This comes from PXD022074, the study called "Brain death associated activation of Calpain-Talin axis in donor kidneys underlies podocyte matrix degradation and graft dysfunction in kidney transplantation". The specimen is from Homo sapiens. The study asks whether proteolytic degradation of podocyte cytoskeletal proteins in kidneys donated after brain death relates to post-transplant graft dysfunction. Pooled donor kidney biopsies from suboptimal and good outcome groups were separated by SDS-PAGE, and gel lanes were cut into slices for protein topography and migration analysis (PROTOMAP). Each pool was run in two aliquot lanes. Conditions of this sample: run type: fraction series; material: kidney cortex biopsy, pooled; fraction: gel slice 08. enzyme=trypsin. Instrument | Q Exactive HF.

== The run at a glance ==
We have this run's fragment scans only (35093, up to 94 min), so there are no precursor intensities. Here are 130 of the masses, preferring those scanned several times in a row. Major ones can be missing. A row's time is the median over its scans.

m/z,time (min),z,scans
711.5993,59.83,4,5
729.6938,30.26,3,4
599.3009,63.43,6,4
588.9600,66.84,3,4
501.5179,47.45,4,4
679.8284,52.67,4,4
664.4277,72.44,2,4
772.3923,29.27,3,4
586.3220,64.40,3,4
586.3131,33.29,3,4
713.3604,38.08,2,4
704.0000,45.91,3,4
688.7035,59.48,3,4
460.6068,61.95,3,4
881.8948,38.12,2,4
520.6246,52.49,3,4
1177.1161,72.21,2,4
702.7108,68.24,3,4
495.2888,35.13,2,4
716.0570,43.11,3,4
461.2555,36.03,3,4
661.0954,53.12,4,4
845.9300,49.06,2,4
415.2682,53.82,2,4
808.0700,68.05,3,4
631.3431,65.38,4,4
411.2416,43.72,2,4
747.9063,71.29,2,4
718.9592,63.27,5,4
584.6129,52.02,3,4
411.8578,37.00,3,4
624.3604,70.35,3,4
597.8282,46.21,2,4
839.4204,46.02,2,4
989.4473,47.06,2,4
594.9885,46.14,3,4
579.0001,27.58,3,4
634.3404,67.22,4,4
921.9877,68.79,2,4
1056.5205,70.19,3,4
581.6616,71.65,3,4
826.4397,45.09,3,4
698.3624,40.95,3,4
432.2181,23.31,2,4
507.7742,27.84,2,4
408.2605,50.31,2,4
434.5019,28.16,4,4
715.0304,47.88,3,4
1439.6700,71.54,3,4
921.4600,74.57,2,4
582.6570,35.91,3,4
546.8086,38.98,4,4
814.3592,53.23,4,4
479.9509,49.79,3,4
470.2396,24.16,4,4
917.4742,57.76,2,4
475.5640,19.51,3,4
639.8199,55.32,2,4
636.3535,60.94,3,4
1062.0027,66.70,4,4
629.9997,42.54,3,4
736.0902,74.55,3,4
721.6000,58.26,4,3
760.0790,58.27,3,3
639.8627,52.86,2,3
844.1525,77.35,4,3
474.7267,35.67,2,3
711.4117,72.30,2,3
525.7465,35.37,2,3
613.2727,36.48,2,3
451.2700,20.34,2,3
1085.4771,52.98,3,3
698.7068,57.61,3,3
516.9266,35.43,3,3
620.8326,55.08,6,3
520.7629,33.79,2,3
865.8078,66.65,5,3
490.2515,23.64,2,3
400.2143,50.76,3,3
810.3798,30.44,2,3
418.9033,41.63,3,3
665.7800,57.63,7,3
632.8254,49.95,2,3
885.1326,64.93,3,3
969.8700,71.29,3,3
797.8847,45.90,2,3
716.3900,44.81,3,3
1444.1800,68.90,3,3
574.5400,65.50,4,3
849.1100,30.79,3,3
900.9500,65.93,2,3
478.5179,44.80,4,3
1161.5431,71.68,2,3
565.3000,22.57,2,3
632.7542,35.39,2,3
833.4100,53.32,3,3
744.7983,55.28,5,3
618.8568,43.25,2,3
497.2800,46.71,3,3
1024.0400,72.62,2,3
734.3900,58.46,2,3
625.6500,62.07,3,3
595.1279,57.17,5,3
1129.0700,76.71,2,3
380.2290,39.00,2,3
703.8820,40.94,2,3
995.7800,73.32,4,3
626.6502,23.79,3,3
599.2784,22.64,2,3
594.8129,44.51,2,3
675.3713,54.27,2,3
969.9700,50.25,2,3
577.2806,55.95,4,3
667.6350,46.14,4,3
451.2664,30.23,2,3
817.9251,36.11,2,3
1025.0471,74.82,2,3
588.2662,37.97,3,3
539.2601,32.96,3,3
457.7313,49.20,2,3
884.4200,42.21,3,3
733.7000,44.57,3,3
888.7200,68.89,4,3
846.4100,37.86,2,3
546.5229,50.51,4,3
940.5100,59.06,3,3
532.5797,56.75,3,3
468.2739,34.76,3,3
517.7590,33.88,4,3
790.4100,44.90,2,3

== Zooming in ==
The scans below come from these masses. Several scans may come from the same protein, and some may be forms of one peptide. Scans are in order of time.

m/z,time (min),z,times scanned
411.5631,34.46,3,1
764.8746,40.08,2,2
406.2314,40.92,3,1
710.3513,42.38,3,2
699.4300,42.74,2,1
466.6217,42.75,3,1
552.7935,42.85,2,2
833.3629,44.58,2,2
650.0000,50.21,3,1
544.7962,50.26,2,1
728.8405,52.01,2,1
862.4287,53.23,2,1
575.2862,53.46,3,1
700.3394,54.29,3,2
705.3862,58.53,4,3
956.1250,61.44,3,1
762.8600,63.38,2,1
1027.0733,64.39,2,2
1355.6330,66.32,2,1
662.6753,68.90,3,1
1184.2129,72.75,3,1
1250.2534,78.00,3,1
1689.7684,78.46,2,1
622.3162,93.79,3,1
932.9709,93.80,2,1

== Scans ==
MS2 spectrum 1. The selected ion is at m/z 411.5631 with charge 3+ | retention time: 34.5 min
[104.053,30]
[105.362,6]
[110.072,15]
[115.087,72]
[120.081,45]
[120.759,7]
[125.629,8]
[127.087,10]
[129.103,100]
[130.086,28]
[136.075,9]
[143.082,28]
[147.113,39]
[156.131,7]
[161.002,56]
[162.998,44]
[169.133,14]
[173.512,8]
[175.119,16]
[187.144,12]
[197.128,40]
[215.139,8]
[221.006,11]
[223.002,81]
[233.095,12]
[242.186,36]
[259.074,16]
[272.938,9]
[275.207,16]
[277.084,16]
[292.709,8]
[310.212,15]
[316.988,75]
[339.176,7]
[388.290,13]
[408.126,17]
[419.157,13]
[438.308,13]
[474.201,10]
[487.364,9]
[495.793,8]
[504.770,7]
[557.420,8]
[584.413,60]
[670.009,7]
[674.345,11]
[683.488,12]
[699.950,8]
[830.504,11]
Assignments: y1 +K at 147.113; y2 +K at 275.207; y3 +L at 388.290; y4 +V at 487.364; y5 +P at 584.413; y5^2+ at 292.709; y6 +V at 683.488; b2 +AA at 143.082; b4 +M[+15.9949]E at 419.157; y1-H2O at 129.103; y1-NH3 at 130.086; a2 at 115.087; internal PVL at 310.212; internal M[+15.9949]EM at 408.126; internal PVLK at 438.308; immonium M at 104.053
Ranked matches:
1. AAM[+15.9949]EMVPVLKK - moderate, 75%
2. AAMEM[+15.9949]VPVLKK - very low, 25%
Protein: Dimethylglycine dehydrogenase, mitochondrial (DMGDH, Q9UI17)

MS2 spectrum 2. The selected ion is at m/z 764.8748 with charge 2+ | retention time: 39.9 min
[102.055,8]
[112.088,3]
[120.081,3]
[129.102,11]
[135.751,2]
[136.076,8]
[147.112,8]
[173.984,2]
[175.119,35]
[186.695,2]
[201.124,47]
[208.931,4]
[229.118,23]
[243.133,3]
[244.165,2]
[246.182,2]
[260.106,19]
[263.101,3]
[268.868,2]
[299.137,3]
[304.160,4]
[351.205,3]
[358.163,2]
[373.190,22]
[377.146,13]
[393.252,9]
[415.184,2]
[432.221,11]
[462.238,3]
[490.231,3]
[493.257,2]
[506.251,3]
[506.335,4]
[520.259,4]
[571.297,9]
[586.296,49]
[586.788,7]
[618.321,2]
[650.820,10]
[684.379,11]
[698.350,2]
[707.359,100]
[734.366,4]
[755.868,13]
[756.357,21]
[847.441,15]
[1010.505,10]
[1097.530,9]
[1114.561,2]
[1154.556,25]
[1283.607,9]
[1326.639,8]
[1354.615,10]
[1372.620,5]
Assignments: y1 +R at 175.119; y2 +E at 304.160; y3 +Q at 432.221; y8 at 1114.561; y9^2+ +G at 586.296; y10^2+ +E at 650.820; y11^2+ +L at 707.359; b2 +DL at 229.118; b3 +E at 358.163; b4 +G at 415.184; b9 at 1097.530; b11 +QE at 1354.615; y4-NH3 at 571.297; y5-NH3 at 684.379; y6-NH3 at 847.441; y7-NH3 at 1010.505; y9-NH3 at 1154.556; y10-NH3 at 1283.607; y11-H2O^2+ at 698.350; a2 at 201.124; a11 at 1326.639; precursor-H2O^2+ at 755.868; precursor-NH3^2+ at 756.357; internal LE at 243.133; immonium E at 102.055; immonium R-NH3 at 112.088; immonium Y at 136.076
Ranked matches:
1. DLEGSYYLRQER - very high, 99%
Protein: Dimethylglycine dehydrogenase, mitochondrial (DMGDH, Q9UI17)

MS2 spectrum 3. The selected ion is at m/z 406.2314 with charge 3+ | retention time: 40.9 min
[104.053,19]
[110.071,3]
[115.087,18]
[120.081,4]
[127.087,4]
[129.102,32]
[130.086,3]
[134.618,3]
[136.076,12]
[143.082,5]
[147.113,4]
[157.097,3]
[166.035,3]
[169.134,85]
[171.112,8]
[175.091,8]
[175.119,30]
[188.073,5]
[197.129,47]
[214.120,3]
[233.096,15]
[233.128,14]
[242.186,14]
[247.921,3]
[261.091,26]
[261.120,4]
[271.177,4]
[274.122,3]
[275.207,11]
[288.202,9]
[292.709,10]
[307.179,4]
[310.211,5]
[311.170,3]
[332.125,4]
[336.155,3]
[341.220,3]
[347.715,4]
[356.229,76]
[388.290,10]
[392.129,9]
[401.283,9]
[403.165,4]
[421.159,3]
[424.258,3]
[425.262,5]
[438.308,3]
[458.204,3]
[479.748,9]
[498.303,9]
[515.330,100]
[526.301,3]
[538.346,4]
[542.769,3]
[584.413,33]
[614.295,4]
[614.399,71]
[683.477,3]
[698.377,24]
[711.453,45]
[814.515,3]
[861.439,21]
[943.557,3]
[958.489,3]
Assignments: y1 +K at 147.113; y2 +K at 275.207; y3 +L at 388.290; y5 +PV at 584.413; y5^2+ at 292.709; y6 +V at 683.477; y7 +M at 814.515; y8 +E at 943.557; b2 +AA at 143.082; b3 +M at 274.122; b4 +E at 403.165; y1-H2O at 129.102; y1-NH3 at 130.086; a2 at 115.087; immonium M at 104.053
Ranked matches:
1. AAMEMVPVLKK - high, 90%
Protein: Dimethylglycine dehydrogenase, mitochondrial (DMGDH, Q9UI17)

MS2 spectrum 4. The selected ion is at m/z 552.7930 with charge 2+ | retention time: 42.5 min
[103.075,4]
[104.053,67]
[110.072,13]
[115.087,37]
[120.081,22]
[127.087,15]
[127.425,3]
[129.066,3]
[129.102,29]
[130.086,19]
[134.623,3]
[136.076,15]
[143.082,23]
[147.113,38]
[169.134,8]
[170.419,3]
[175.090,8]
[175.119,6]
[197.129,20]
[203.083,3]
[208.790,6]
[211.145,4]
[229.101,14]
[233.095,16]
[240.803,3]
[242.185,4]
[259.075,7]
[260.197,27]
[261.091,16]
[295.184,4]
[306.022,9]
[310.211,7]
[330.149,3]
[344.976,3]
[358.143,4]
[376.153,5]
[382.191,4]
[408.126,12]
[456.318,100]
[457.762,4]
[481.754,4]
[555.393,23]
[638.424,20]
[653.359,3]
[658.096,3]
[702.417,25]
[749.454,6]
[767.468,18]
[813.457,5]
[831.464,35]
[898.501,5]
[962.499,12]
Compared with scan 3, the neutral mass is about 112.10 Da lighter. Recurring here: scan 3's b2 and y1. Moved by the same mass: scan 3's y7 to 702.417 (y6 here), y8 to 831.464 (y7 here).
Assignments: y1 +K at 147.113; y2 +L at 260.197; y4 +PV at 456.318; y5 +V at 555.393; y6 +M[+15.9949] at 702.417; y7 +E at 831.464; y8 +M at 962.499; y8^2+ at 481.754; b2 +AA at 143.082; y1-H2O at 129.102; y1-NH3 at 130.086; y2-H2O at 242.185; y6-CH4SO at 638.424; y7-CH4SO at 767.468; y7-H2O at 813.457; y8-CH4SO at 898.501; a2 at 115.087; internal VP-CO at 169.134; internal AM-CO at 175.090; internal VP at 197.129; internal AM at 203.083; internal ME-CO at 233.095; internal ME at 261.091; internal PVL at 310.211; internal EM[+15.9949]V-H2O at 358.143; internal EM[+15.9949]V at 376.153; internal MEM[+15.9949] at 408.126; immonium M at 104.053
Ranked matches:
1. AAMEM[+15.9949]VPVLK - very high, 99%
Protein: Dimethylglycine dehydrogenase, mitochondrial (DMGDH, Q9UI17)

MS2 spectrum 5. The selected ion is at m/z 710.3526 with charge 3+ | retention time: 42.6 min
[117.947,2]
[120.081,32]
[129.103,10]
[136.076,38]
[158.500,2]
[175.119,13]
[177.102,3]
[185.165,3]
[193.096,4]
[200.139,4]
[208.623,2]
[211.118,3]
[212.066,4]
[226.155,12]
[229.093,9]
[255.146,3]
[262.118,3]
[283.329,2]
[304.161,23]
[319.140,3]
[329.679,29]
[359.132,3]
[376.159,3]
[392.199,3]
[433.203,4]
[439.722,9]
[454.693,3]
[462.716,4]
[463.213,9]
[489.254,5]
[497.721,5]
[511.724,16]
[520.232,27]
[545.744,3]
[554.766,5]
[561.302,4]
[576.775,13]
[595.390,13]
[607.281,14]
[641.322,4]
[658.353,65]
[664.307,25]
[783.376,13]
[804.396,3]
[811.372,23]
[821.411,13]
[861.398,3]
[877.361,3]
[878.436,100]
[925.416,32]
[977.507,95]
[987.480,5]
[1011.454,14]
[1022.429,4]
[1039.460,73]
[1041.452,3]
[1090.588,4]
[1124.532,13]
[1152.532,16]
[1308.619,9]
Assignments: y1 +R at 175.119; y2 +E at 304.161; y3 +E at 433.203; y4 +K at 561.302; y5 +P at 658.353; y5^2+ at 329.679; y6 +Y at 821.411; y7 +G at 878.436; y7^2+ at 439.722; y8 +V at 977.507; y8^2+ at 489.254; y9 +I at 1090.588; b5 at 607.281; b6 +G at 664.307; b7 +F at 811.372; b8 +N at 925.416; b8^2+ at 463.213; b9 +N at 1039.460; b9^2+ at 520.232; b10 +I at 1152.532; b10^2+ at 576.775; b12 +VG at 1308.619; y5-NH3 at 641.322; y6-NH3 at 804.396; y7-NH3 at 861.398; b2-NH3 at 211.118; b8-NH3^2+ at 454.693; b9-NH3 at 1022.429; b9-NH3^2+ at 511.724; a7 at 783.376; internal PK at 226.155; internal NN at 229.093; internal FN at 262.118; internal GFN at 319.140; internal FNN at 376.159; immonium F at 120.081; immonium Y at 136.076
Ranked matches:
1. ARESYGFNNIVGYPKEER - very high, 99%
Protein: Dimethylglycine dehydrogenase, mitochondrial (DMGDH, Q9UI17)

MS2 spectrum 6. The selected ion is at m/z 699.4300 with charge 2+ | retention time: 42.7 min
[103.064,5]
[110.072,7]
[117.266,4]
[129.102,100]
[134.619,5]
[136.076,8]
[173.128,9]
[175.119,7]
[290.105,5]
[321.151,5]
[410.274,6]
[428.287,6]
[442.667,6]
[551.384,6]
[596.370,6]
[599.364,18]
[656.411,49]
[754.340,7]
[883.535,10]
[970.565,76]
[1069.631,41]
Assignments: y1 +R at 175.119; y6 at 656.411; y8 +NI at 883.535; y9 +S at 970.565; y10 +V at 1069.631; y11^2+ +K at 599.364; b4 at 428.287; b4-H2O at 410.274; a2 at 173.128
Ranked matches:
1. SLKVSNIPVTAIR - very high, 99%
Protein: Dimethylglycine dehydrogenase, mitochondrial (DMGDH, Q9UI17)

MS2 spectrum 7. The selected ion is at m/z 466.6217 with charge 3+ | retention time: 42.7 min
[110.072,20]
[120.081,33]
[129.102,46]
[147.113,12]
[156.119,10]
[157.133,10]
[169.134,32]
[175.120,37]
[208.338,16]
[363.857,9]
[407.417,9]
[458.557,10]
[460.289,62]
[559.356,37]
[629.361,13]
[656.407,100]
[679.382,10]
Assignments: y1 +R at 175.120; y4 +TAI at 460.289; y5 +V at 559.356; y6 +P at 656.407; b6 at 629.361
Ranked matches:
1. SLKVSNIPVTAIR - high, 90%
Protein: Dimethylglycine dehydrogenase, mitochondrial (DMGDH, Q9UI17)

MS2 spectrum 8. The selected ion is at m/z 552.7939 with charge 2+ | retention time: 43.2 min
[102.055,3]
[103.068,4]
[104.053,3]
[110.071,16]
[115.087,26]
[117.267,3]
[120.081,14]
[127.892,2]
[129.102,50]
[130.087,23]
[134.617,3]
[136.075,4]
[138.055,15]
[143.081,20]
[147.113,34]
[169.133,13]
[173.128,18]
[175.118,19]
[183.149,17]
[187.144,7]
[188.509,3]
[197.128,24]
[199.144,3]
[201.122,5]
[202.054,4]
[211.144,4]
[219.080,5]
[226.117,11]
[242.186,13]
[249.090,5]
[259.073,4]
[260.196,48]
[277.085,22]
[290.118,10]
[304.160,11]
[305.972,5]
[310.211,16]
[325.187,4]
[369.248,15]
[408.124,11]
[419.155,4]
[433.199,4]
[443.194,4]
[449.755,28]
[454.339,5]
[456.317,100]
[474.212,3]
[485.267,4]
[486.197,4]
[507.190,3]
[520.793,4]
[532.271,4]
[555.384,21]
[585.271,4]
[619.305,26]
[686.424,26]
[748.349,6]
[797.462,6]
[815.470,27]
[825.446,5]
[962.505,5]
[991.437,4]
The same precursor as scan 4. A modification may sit on another residue here, which would move the fragments between the two sites. Shared peaks include that scan's b2, y1, y2, y4, y5 and y8.
Assignments: y1 +K at 147.113; y2 +L at 260.196; y4 +PV at 456.317; y5 +V at 555.384; y6 +M at 686.424; y7 +E at 815.470; y8 +M[+15.9949] at 962.505; b2 +AA at 143.081; b3 +M[+15.9949] at 290.118; b4 +E at 419.155; y1-H2O at 129.102; y1-NH3 at 130.087; y2-H2O at 242.186; y7-H2O at 797.462; b3-CH4SO at 226.117; b6-CH4SO at 585.271; a2 at 115.087; precursor-CH4SO^2+ at 520.793; internal VP-CO at 169.133; internal VP at 197.128; internal AM[+15.9949] at 219.080; internal M[+15.9949]E-CO at 249.090; internal M[+15.9949]E-H2O at 259.073; internal M[+15.9949]E at 277.085; internal PVL at 310.211; internal M[+15.9949]EM at 408.124; internal M[+15.9949]EMV at 507.190; immonium E at 102.055; immonium M at 104.053
Ranked matches:
1. AAM[+15.9949]EMVPVLK - very high, 99%
Protein: Dimethylglycine dehydrogenase, mitochondrial (DMGDH, Q9UI17)

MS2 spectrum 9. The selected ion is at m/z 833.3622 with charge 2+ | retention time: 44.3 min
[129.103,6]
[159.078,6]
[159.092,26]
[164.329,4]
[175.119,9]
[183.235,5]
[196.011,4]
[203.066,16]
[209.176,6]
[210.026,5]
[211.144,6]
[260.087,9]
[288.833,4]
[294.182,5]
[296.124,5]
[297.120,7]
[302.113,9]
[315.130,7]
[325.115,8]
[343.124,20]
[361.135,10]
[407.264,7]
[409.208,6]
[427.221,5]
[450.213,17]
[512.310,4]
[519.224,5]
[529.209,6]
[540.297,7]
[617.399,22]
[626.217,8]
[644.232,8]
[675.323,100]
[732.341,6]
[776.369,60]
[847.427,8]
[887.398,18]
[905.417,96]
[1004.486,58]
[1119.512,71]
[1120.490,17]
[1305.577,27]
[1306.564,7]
Assignments: y1 +R at 175.119; y4 +GSM at 450.213; y6 +PQ at 675.323; y7 +T at 776.369; y8 +E at 905.417; y9 +V at 1004.486; y10 +D at 1119.512; y11 +W at 1305.577; y13^2+ +GT at 732.341; b2 +SD at 203.066; b3 +G at 260.087; b4 +T at 361.135; y8-H2O at 887.398; b4-H2O at 343.124; b5-H2O at 529.209; b6-H2O at 644.232; internal GT at 159.078; internal WD at 302.113; internal VETP at 427.221; immonium W at 159.092
Ranked matches:
1. SDGTWDVETPQGSMR - very high, 99%
Protein: Dimethylglycine dehydrogenase, mitochondrial (DMGDH, Q9UI17)

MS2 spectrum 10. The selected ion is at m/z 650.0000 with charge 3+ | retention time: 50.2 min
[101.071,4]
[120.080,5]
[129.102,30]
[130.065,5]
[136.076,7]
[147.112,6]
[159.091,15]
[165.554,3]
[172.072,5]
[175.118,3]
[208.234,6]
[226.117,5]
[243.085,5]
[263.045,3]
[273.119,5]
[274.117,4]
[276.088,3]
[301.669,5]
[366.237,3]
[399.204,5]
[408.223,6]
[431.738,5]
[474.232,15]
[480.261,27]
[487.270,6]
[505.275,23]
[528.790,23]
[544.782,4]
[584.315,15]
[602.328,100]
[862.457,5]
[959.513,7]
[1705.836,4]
Assignments: y1 +K at 147.112; y4 +GFG at 408.223; y5 +P at 505.275; y6 +P at 602.328; y6^2+ at 301.669; b4 at 487.270; y1-H2O at 129.102; internal NG at 172.072; internal TNG at 273.119; internal SW at 274.117; internal PPGF at 399.204; internal SWVT at 474.232; immonium Q at 101.071; immonium F at 120.080; immonium W at 159.091
Ranked matches:
1. MKVQDSWVTNGVPPGFGK picked at isotope +1 - moderate, 80%
2. MKVQDSWVTN[+0.9840]GVPPGFGK - very low, 10%
Protein: Dimethylglycine dehydrogenase, mitochondrial (DMGDH, Q9UI17)

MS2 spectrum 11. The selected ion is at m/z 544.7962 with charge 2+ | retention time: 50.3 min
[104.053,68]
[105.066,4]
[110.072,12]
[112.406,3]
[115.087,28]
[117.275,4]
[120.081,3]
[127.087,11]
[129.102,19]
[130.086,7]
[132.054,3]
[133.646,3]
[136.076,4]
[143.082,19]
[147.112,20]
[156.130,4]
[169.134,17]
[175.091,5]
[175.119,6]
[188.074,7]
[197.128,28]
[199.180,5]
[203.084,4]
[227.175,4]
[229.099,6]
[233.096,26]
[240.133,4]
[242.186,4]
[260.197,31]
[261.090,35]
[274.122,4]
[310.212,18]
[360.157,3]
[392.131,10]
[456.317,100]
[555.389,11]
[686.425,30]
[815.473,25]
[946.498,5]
Compared with scan 4, the neutral mass is about 15.99 Da lighter. Recurring here: that scan's b2, y1, y2, y4 and y5. Moved by the same mass: that scan's y6 to 686.425, y7 to 815.473, y8 to 946.498.
Assignments: y1 +K at 147.112; y2 +L at 260.197; y4 +PV at 456.317; y5 +V at 555.389; y6 +M at 686.425; y7 +E at 815.473; y8 +M at 946.498; b2 +AA at 143.082; b3 +M at 274.122; y1-H2O at 129.102; y1-NH3 at 130.086; y2-H2O at 242.186; a2 at 115.087; internal VP-CO at 169.134; internal AM-CO at 175.091; internal VP at 197.128; internal AM at 203.084; internal ME-CO at 233.096; internal ME at 261.090; internal PVL at 310.212; internal EMV at 360.157; internal MEM at 392.131; immonium M at 104.053
Ranked matches:
1. AAMEMVPVLK - very high, 99%
Protein: Dimethylglycine dehydrogenase, mitochondrial (DMGDH, Q9UI17)

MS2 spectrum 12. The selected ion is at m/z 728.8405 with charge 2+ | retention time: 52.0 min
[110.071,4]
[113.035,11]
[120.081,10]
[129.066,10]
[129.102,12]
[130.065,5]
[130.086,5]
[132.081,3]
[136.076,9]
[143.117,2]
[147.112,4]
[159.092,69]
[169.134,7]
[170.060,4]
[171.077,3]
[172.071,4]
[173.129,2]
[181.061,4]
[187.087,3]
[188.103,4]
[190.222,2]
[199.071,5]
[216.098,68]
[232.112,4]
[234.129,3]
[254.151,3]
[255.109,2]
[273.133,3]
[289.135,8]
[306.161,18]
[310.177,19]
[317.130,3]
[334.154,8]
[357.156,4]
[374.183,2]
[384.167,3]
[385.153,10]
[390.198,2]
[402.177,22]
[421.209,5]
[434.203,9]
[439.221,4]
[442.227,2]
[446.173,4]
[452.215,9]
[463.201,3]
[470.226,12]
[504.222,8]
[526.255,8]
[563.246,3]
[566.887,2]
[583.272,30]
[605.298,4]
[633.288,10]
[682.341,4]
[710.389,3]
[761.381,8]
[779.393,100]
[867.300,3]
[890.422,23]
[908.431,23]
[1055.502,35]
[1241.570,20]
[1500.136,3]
Assignments: y1 +K at 147.112; y2 +Y at 310.177; y3 +E at 439.221; y4 +S at 526.255; y5 +G at 583.272; y6 +V at 682.341; y7 +P at 779.393; y7^2+ at 390.198; y8 +E at 908.431; y9 +F at 1055.502; y10 +W at 1241.570; b2 +TN at 216.098; b3 +W at 402.177; y1-H2O at 129.102; y1-NH3 at 130.086; y3-H2O at 421.209; y7-H2O at 761.381; y8-H2O at 890.422; b2-NH3 at 199.071; b3-H2O at 384.167; b3-NH3 at 385.153; a2 at 188.103; a3 at 374.183; internal PVG at 254.151; internal WF-CO at 306.161; internal WF at 334.154; internal WFE at 463.201; internal PVGSE at 470.226; internal PVGSEY at 633.288; immonium F at 120.081; immonium Y at 136.076; immonium W at 159.092
Ranked matches:
1. TNWFEPVGSEYK - very high, 99%
Protein: Dimethylglycine dehydrogenase, mitochondrial (DMGDH, Q9UI17)

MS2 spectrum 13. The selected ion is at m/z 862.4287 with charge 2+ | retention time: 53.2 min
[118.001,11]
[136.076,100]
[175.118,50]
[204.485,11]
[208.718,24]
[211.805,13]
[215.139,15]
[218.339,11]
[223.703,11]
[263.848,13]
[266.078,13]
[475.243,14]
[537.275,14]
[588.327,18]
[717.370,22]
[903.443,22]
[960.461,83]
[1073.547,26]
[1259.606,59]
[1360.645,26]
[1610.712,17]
Assignments: y1 +R at 175.118; y3 +YH at 475.243; y4 +L at 588.327; y5 +E at 717.370; y6 +W at 903.443; y7 +G at 960.461; y8 +L at 1073.547; y8^2+ at 537.275; y10 +GE at 1259.606; y11 +T at 1360.645; immonium Y at 136.076
Ranked matches:
1. ISYTGELGWELYHR - very high, 99%
Protein: Dimethylglycine dehydrogenase, mitochondrial (DMGDH, Q9UI17)

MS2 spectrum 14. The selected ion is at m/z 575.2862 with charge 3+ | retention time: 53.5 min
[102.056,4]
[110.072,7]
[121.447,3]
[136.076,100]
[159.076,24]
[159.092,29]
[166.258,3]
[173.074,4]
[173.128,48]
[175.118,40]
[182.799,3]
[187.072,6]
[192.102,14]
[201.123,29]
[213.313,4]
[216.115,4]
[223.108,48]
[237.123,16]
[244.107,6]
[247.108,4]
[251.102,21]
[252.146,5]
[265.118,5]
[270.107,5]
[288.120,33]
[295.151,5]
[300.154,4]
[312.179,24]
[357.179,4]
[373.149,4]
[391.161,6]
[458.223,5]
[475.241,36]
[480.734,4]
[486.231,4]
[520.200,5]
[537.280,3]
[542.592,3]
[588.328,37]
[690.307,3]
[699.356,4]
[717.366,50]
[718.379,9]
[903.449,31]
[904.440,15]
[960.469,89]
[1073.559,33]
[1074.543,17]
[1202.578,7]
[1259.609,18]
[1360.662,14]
Same neutral mass as scan 13, at another charge and at about the same time. The peaks in common include scan 13's y4, y5, y6, y7, y8, y8^2+, y10 and y11.
Assignments: y1 +R at 175.118; y2 +H at 312.179; y3 +Y at 475.241; y4 +L at 588.328; y5 +E at 717.366; y6 +W at 903.449; y7 +G at 960.469; y7^2+ at 480.734; y8 +L at 1073.559; y8^2+ at 537.280; y9 +E at 1202.578; y10 +G at 1259.609; y11 +T at 1360.662; b2 +IS at 201.123; y2-NH3 at 295.151; y3-NH3 at 458.223; y5-H2O at 699.356; a2 at 173.128; internal TG at 159.076; internal GE at 187.072; internal GW-CO at 216.115; internal SY-CO at 223.108; internal YT-CO at 237.123; internal GW at 244.107; internal YT-H2O at 247.108; internal SY at 251.102; internal YT at 265.118; internal TGE-H2O at 270.107; internal TGE at 288.120; internal GEL at 300.154; internal GELG at 357.179; internal GWE at 373.149; internal ELGW at 486.231; immonium E at 102.056; immonium H at 110.072; immonium Y at 136.076; immonium W at 159.092
Ranked matches:
1. ISYTGELGWELYHR - very high, 99%
Protein: Dimethylglycine dehydrogenase, mitochondrial (DMGDH, Q9UI17)

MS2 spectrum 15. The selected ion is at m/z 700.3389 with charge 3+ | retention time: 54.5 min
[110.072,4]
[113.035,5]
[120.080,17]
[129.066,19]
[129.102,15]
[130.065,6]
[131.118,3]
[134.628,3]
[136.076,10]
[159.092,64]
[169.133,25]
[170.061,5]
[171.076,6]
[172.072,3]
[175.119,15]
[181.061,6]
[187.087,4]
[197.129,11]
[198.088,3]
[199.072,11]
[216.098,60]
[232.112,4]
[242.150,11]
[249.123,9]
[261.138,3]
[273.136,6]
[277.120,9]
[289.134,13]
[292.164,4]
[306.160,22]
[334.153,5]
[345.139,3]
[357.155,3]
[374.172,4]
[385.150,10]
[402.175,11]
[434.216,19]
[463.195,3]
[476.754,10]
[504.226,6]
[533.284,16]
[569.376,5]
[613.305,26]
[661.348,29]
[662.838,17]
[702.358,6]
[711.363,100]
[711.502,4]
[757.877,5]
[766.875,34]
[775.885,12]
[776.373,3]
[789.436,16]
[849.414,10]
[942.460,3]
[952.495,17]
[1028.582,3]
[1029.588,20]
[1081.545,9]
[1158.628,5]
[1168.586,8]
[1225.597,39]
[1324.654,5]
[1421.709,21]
Compared with scan 12, the neutral mass is about 642.33 Da heavier. Shared peaks include scan 12's b2 and b3. Shifted by that mass: scan 12's y1 to 789.436 (y6 here), y2 to 952.495 (y7 here), y3 to 1081.545 (y8 here), y4 to 1168.586 (y9 here), y5 to 1225.597 (y10 here).
Assignments: y1 +R at 175.119; y3 +MQ at 434.216; y4 +V at 533.284; y5 +Q at 661.348; y6 +K at 789.436; y7 +Y at 952.495; y7^2+ at 476.754; y8 +E at 1081.545; y9 +S at 1168.586; y10 +G at 1225.597; y10^2+ at 613.305; y11 +V at 1324.654; y11^2+ at 662.838; y12 +P at 1421.709; y12^2+ at 711.363; y13^2+ +E at 775.885; y14^2+ +F at 849.414; y15^2+ +W at 942.460; b2 +TN at 216.098; b3 +W at 402.175; y12-H2O^2+ at 702.358; y13-H2O^2+ at 766.875; b2-H2O at 198.088; b2-NH3 at 199.072; b3-NH3 at 385.150; internal PV-CO at 169.133; internal PV at 197.129; internal FE-CO at 249.123; internal FE at 277.120; internal YK at 292.164; internal WF-CO at 306.160; internal WF at 334.153; internal FEP at 374.172; internal WFE at 463.195; immonium F at 120.080; immonium Y at 136.076; immonium W at 159.092
Ranked matches:
1. TNWFEPVGSEYKQVMQR - very high, 99%
Protein: Dimethylglycine dehydrogenase, mitochondrial (DMGDH, Q9UI17)

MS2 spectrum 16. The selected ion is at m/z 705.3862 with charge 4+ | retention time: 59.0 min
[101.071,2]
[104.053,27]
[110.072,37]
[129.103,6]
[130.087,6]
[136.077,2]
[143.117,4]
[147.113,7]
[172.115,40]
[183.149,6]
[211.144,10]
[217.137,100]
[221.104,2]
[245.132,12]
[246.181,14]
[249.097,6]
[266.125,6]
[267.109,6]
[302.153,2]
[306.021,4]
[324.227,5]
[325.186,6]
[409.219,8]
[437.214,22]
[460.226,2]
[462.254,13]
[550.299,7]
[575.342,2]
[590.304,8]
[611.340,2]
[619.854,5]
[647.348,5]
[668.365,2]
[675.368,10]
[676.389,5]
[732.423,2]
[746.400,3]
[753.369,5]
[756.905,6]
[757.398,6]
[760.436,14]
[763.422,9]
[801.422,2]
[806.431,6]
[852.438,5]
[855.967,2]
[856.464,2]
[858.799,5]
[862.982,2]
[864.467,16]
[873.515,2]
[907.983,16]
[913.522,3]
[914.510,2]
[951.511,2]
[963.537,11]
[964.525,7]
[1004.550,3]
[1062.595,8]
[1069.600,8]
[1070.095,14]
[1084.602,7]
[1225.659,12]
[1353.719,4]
Assignments: y1 +K at 147.113; y2 +V at 246.181; y4 +SE at 462.254; y5 +I at 575.342; y6 +T at 676.389; y7 +S at 763.422; y8 +T at 864.467; y9 +V at 963.537; y10 +V at 1062.595; y11 +Y at 1225.659; y12 +Q at 1353.719; y16^2+ at 907.983; y17^2+ +I at 964.525; y19^2+ +PL at 1069.600; y23^3+ at 858.799; b2 +MI at 245.132; b3 +G at 302.153; b9 at 1004.550; y1-H2O at 129.103; y1-NH3 at 130.087; y7-NH3 at 746.400; y12-H2O^2+ at 668.365; y14-NH3^2+ at 801.422; a2 at 217.137; internal PL-CO at 183.149; internal PL at 211.144; internal EH-H2O at 249.097; internal QH at 266.125; internal EH at 267.109; internal PLI at 324.227; internal PVQ at 325.186; internal GLEH at 437.214; internal PVQHQ at 590.304; internal PVQHQY at 753.369; immonium Q at 101.071; immonium M at 104.053; immonium H at 110.072; immonium Y at 136.077; y19^2+ M+1 at 1070.095
Ranked matches:
1. MIGLEHPLIPVQHQYVVTSTISEVK - very high, 99%
Protein: Dimethylglycine dehydrogenase, mitochondrial (DMGDH, Q9UI17)

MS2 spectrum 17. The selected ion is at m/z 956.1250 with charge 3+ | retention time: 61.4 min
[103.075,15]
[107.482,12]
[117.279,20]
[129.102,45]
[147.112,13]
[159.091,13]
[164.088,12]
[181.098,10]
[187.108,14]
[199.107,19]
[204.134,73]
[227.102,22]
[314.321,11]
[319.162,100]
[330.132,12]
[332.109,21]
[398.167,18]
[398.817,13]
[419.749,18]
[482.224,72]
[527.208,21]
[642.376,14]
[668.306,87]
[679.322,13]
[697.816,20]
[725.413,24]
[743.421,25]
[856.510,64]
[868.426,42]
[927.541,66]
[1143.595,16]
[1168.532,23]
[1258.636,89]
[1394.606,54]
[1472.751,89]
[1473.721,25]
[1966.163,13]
Assignments: y1 +K at 147.112; y2 +G at 204.134; y3 +N[+0.9840] at 319.162; y4 +Y at 482.224; y5 +W at 668.306; y7 +SI at 868.426; y10 +GNE at 1168.532; y12 +PE at 1394.606; y12^2+ at 697.816; b5 at 642.376; b6 +T at 743.421; b7 +L at 856.510; b8 +A at 927.541; b11 +TDD at 1258.636; b13 +VD at 1472.751; y1-H2O at 129.102; y2-NH3 at 187.108; b6-H2O at 725.413; b7-H2O^2+ at 419.749; internal PE-CO at 199.107; internal PE at 227.102; internal DDV at 330.132; internal TDD at 332.109; internal PEGN at 398.167; internal PEGNE at 527.208; immonium W at 159.091
Ranked matches:
1. RLVC[+57.0215]LTLATDDVDPEGNESIWYN[+0.9840]GK - very high, 99%
Protein: Dimethylglycine dehydrogenase, mitochondrial (DMGDH, Q9UI17)

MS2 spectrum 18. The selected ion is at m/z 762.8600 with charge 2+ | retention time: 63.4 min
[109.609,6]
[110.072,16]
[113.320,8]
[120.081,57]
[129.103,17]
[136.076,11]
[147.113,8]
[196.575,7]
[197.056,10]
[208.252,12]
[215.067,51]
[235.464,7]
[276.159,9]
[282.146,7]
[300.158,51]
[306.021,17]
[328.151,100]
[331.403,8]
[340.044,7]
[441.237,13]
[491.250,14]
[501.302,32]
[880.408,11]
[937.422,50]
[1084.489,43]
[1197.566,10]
Assignments: y1 +K at 147.113; y2 +E at 276.159; y4 +SQ at 491.250; y7 +PYE at 880.408; y8 +G at 937.422; y9 +F at 1084.489; y10 +L at 1197.566; b2 +[+42.0106]-DG at 215.067; b3 +L at 328.151; b4 +L at 441.237; y1-H2O at 129.103; b2-H2O at 197.056; a3 at 300.158; immonium F at 120.081; immonium Y at 136.076
Ranked matches:
1. [+42.0106]-DGLLFGPYESQEK - high, 85%
2. another sequence or form - very low, 15%
Protein: Dimethylglycine dehydrogenase, mitochondrial (DMGDH, Q9UI17)

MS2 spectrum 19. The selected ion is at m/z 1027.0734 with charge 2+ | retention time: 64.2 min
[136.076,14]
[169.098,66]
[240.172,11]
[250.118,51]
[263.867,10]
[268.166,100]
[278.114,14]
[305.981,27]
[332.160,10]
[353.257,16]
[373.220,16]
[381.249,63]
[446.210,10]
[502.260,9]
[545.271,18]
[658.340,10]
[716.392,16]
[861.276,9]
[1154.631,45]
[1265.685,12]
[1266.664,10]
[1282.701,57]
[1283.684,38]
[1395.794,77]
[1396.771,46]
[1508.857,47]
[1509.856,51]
Assignments: y3 +PTR at 373.220; y4 +E at 502.260; y6 +LT at 716.392; y10 at 1154.631; y11 +Q at 1282.701; y12 +I at 1395.794; y13 +I at 1508.857; b2 +NY at 278.114; b4 +PA at 446.210; b5 +V at 545.271; y11-NH3 at 1265.685; a2 at 250.118; internal PA at 169.098; internal PAV at 268.166; internal YPA at 332.160; internal PAVI at 381.249; immonium Y at 136.076; y13 M+1 at 1509.856
Ranked matches:
1. NYPAVIIQEPLVLTEPTR - very high, 99%
Protein: Dimethylglycine dehydrogenase, mitochondrial (DMGDH, Q9UI17)

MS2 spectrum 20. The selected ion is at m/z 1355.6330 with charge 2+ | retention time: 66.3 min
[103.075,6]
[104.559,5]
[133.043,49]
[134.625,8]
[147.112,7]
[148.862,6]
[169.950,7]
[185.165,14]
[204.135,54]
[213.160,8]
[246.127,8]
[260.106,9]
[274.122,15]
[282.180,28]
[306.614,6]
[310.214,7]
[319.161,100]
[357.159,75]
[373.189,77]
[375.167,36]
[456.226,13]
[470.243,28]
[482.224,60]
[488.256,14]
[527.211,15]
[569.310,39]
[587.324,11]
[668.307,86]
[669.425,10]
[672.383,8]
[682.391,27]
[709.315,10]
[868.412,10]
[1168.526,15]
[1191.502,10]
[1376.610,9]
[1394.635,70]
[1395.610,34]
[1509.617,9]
Against scan 17, this peptide measures about 156.10 Da lighter. Shared peaks include scan 17's y1, y2, y3, y4, y5, y7, y10 and y12. Shifted by that mass: scan 17's b6 to 587.324 (b5 here).
Assignments: y1 +K at 147.112; y2 +G at 204.135; y3 +N[+0.9840] at 319.161; y4 +Y at 482.224; y5 +W at 668.307; y7 +SI at 868.412; y10 +GNE at 1168.526; y12 +PE at 1394.635; b2 +LV at 213.160; b3 +C[+57.0215] at 373.189; b5 +LT at 587.324; y12-H2O at 1376.610; b5-H2O at 569.310; b6-H2O at 682.391; a2 at 185.165; internal C[+57.0215]L-CO at 246.127; internal VC[+57.0215] at 260.106; internal C[+57.0215]L at 274.122; internal C[+57.0215]LT-H2O at 357.159; internal C[+57.0215]LT at 375.167; internal C[+57.0215]LTL at 488.256; internal PEGNE at 527.211; immonium C(cam) at 133.043
Ranked matches:
1. LVC[+57.0215]LTLATDDVDPEGNESIWYN[+0.9840]GK - high, 90%
Protein: Dimethylglycine dehydrogenase, mitochondrial (DMGDH, Q9UI17)

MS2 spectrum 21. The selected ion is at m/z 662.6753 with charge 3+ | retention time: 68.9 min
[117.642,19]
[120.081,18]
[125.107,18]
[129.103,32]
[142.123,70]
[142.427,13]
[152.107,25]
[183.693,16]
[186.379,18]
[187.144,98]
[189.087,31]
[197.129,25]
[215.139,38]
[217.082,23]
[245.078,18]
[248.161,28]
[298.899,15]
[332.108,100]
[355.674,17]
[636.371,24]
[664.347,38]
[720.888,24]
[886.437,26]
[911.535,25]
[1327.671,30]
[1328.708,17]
Assignments: y2 +TK at 248.161; y5 +FLQ at 636.371; y7 +FK at 911.535; y11 at 1327.671; y11^2+ at 664.347; y12^2+ +L at 720.888; y15^2+ +SED at 886.437; b2 +LT at 215.139; y1-H2O at 129.103; b2-H2O at 197.129; a2 at 187.144; internal TS at 189.087; internal SE at 217.082; internal ED at 245.078; internal SED at 332.108; immonium F at 120.081
Ranked matches:
1. LTSEDLSDDVFKFLQTK - high, 90%
Protein: Dimethylglycine dehydrogenase, mitochondrial (DMGDH, Q9UI17)

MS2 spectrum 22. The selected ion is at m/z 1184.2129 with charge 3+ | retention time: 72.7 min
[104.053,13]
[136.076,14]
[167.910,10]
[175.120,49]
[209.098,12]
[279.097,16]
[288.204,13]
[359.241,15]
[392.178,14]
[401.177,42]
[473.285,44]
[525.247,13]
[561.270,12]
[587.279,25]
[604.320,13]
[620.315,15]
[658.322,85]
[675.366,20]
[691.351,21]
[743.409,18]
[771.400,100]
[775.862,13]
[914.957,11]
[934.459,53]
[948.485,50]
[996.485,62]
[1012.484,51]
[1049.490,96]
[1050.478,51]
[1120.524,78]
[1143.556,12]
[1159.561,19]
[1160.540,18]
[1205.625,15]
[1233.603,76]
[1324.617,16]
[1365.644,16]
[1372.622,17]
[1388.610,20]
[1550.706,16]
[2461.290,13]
Assignments: y1 +R at 175.120; y2 +L at 288.204; y3 +A at 359.241; y4 +N at 473.285; y5 +M at 604.320; y6 +A at 675.366; y9 +GTY at 996.485; y10 +F at 1143.556; y12 +DN at 1372.622; b3 +RED at 401.177; b5 +SV at 587.279; b6 +A at 658.322; b7 +L at 771.400; b8 +Y at 934.459; b9 +D at 1049.490; b9^2+ at 525.247; b10 +A at 1120.524; b11 +I at 1233.603; a7 at 743.409; internal YD at 279.097; immonium M at 104.053; immonium Y at 136.076
Ranked matches:
1. REDSVALYDAIM[+15.9949]NAGQEEGIDNFGTYAMNALR - low, 60%
2. REDSVALYDAIMNAGQEEGIDNFGTYAM[+15.9949]NALR - very low, 35%
Protein: Dimethylglycine dehydrogenase, mitochondrial (DMGDH, Q9UI17)

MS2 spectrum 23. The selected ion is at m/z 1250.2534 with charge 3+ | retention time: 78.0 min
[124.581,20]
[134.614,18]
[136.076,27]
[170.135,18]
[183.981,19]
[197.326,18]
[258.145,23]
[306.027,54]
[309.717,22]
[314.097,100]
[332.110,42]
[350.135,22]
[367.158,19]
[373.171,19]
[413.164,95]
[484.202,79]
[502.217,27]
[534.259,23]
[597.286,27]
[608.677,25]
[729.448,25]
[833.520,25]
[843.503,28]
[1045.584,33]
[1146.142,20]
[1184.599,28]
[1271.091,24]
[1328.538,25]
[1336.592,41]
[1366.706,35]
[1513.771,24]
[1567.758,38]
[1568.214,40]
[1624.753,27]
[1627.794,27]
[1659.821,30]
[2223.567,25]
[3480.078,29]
Assignments: y6 at 729.448; y7 +N at 843.503; y9 +AM at 1045.584; y12 +GTY at 1366.706; y13 +F at 1513.771; y14 +N at 1627.794; y23^2+ at 1271.091; y28^2+ at 1567.758; y30^2+ +AL at 1659.821; b3 +EDS at 332.110; b5 +VA at 502.217; y2-H2O at 258.145; b3-H2O at 314.097; b4-H2O at 413.164; b5-H2O at 484.202; b6-H2O at 597.286; internal YDA at 350.135; internal DSVA at 373.171; immonium Y at 136.076
Ranked matches:
1. EDSVALYDAIMNAGQEEGIDNFGTYAMNALRLEK - high, 90%
Protein: Dimethylglycine dehydrogenase, mitochondrial (DMGDH, Q9UI17)

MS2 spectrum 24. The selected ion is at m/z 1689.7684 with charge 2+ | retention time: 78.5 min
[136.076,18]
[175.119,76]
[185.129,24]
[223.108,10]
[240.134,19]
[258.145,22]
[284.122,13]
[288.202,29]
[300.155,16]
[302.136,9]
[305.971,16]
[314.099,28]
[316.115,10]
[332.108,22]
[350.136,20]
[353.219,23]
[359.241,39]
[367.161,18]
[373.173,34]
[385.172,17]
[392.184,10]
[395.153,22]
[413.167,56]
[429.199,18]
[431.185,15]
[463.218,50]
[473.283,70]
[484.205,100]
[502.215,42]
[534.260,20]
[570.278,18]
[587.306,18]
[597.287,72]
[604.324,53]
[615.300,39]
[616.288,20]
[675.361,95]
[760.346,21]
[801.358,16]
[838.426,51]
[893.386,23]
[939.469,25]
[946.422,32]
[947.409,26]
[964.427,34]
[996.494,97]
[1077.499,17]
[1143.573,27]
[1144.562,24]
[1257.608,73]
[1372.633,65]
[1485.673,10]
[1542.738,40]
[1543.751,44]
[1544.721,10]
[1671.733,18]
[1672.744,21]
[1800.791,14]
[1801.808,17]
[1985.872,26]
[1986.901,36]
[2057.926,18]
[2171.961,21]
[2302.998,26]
Relative to scan 23, this peptide measures about 370.22 Da lighter. Shared peaks include that scan's b3 and b5. Moved by the same mass: that scan's y6 to 359.241 (y3 here), y7 to 473.283 (y4 here), y9 to 675.361 (y6 here), y12 to 996.494 (y9 here), y13 to 1143.573 (y10 here).
Assignments: y1 +R at 175.119; y2 +L at 288.202; y3 +A at 359.241; y4 +N at 473.283; y5 +M at 604.324; y6 +A at 675.361; y7 +Y at 838.426; y8 +T at 939.469; y9 +G at 996.494; y10 +F at 1143.573; y11 +N at 1257.608; y12 +D at 1372.633; y14 +GI at 1542.738; b3 +EDS at 332.108; b5 +VA at 502.215; b6 +L at 615.300; b8 +YD at 893.386; b9 +A at 964.427; b10 +I at 1077.499; y5-NH3 at 587.306; b3-H2O at 314.099; b4-H2O at 413.167; b5-H2O at 484.205; b6-H2O at 597.287; b7-H2O at 760.346; b9-H2O at 946.422; internal AL at 185.129; internal SVA-H2O at 240.134; internal SVA at 258.145; internal DSV-H2O at 284.122; internal DAI at 300.155; internal DSV at 302.136; internal EEG at 316.115; internal YDA at 350.136; internal DSVA at 373.173; internal LYD at 392.184; internal EEGI at 429.199; internal ALYD at 463.218; immonium Y at 136.076; y14 M+1 at 1543.751
Ranked matches:
1. EDSVALYDAIMNAGQEEGIDNFGTYAMNALR - very high, 99%
Protein: Dimethylglycine dehydrogenase, mitochondrial (DMGDH, Q9UI17)

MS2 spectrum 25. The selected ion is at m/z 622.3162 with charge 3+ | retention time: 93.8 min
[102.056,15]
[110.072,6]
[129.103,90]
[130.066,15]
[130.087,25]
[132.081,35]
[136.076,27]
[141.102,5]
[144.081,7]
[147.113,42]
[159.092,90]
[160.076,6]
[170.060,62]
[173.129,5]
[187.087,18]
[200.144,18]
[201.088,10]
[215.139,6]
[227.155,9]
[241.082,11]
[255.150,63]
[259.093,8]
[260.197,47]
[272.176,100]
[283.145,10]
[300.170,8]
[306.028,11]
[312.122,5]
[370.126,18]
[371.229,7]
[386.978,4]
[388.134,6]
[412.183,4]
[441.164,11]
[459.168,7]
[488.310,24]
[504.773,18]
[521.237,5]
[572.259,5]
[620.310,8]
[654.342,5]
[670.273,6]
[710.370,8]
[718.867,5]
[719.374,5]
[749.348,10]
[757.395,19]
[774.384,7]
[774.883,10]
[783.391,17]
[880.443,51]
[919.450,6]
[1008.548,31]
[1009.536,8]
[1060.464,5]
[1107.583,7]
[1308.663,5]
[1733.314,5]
Assignments: y1 +K at 147.113; y2 +I at 260.197; y4 +VE at 488.310; y8 at 880.443; y9 +K at 1008.548; y9^2+ at 504.773; y12^2+ +EAV at 654.342; y13^2+ +E at 718.867; y14^2+ +E at 783.391; b2 +WI at 300.170; y1-H2O at 129.103; y1-NH3 at 130.087; y3-H2O at 371.229; y14-H2O^2+ at 774.384; y14-NH3^2+ at 774.883; a2 at 272.176; internal EA at 201.088; internal EE-H2O at 241.082; internal EE at 259.093; internal EEE-H2O at 370.126; internal EEE at 388.134; immonium E at 102.056; immonium Y at 136.076; immonium W at 159.092; y13^2+ M+1 at 719.374
Ranked matches:
1. WIEEEAVKGGYDVEIK - very high, 99%
Protein: Dimethylglycine dehydrogenase, mitochondrial (DMGDH, Q9UI17)

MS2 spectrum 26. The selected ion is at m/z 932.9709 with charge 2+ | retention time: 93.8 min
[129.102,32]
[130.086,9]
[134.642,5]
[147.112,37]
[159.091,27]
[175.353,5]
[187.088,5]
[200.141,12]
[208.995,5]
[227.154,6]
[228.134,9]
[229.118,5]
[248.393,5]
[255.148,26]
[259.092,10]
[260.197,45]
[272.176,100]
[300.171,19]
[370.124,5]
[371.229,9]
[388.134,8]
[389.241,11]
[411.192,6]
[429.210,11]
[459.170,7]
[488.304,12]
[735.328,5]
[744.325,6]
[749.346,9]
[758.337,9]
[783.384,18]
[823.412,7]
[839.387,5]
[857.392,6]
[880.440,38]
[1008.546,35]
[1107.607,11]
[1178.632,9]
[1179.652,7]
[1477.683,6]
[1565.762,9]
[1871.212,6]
Same neutral mass as scan 25, at another charge and at about the same time. Recurring here: that scan's b2, y1, y2, y4, y8, y9 and y14^2+.
Assignments: y1 +K at 147.112; y2 +I at 260.197; y3 +E at 389.241; y4 +V at 488.304; y7 +GYD at 823.412; y8 +G at 880.440; y9 +K at 1008.546; y10 +V at 1107.607; y11 +A at 1178.632; y14 +EEE at 1565.762; y14^2+ at 783.384; b2 +WI at 300.171; b3 +E at 429.210; b6 +EEA at 758.337; b7 +V at 857.392; y1-H2O at 129.102; y1-NH3 at 130.086; y3-H2O at 371.229; b7-H2O at 839.387; a2 at 272.176; internal VE at 229.118; internal EE at 259.092; internal EEE-H2O at 370.124; internal EEE at 388.134; internal EEEA at 459.170; immonium W at 159.091
Ranked matches:
1. WIEEEAVKGGYDVEIK - very high, 99%
Protein: Dimethylglycine dehydrogenase, mitochondrial (DMGDH, Q9UI17)

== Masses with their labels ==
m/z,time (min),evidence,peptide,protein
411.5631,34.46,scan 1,AAM[+15.9949]EMVPVLKK (site uncertain),DMGDH
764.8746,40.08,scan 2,DLEGSYYLRQER,DMGDH
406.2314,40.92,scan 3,AAMEMVPVLKK,DMGDH
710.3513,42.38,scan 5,ARESYGFNNIVGYPKEER,DMGDH
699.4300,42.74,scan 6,SLKVSNIPVTAIR,DMGDH
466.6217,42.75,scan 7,SLKVSNIPVTAIR,DMGDH
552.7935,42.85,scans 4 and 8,AAM[+15.9949]EMVPVLK,DMGDH
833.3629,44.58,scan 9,SDGTWDVETPQGSMR,DMGDH
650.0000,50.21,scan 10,MKVQDSWVTNGVPPGFGK picked at isotope +1 (uncertain),DMGDH
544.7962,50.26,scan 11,AAMEMVPVLK,DMGDH
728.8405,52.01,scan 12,TNWFEPVGSEYK,DMGDH
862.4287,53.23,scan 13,ISYTGELGWELYHR,DMGDH
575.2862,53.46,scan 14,ISYTGELGWELYHR,DMGDH
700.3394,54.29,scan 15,TNWFEPVGSEYKQVMQR,DMGDH
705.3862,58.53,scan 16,MIGLEHPLIPVQHQYVVTSTISEVK,DMGDH
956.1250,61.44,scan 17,RLVC[+57.0215]LTLATDDVDPEGNESIWYN[+0.9840]GK,DMGDH
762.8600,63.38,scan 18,[+42.0106]-DGLLFGPYESQEK,DMGDH
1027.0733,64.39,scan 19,NYPAVIIQEPLVLTEPTR,DMGDH
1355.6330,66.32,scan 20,LVC[+57.0215]LTLATDDVDPEGNESIWYN[+0.9840]GK,DMGDH
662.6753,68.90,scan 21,LTSEDLSDDVFKFLQTK,DMGDH
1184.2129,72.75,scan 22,REDSVALYDAIM[+15.9949]NAGQEEGIDNFGTYAMNALR (site uncertain),DMGDH
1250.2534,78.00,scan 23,EDSVALYDAIMNAGQEEGIDNFGTYAMNALRLEK,DMGDH
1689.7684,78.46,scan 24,EDSVALYDAIMNAGQEEGIDNFGTYAMNALR,DMGDH
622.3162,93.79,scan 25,WIEEEAVKGGYDVEIK,DMGDH
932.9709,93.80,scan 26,WIEEEAVKGGYDVEIK,DMGDH

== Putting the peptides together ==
- Scans 1, 2, 3, 4, 5, 6, 7, 8, 9, 10, 11, 12, 13, 14, 15, 16, 17, 18, 19, 20, 21, 22, 23, 24, 25 and 26: 20 peptides of Dimethylglycine dehydrogenase, mitochondrial (DMGDH, Q9UI17). These scans cover residues 226-240, 258-282, 293-335, 351-361, 445-462, 512-528, 606-621, 644-722, 771-795 and 837-854 of its 866 residues.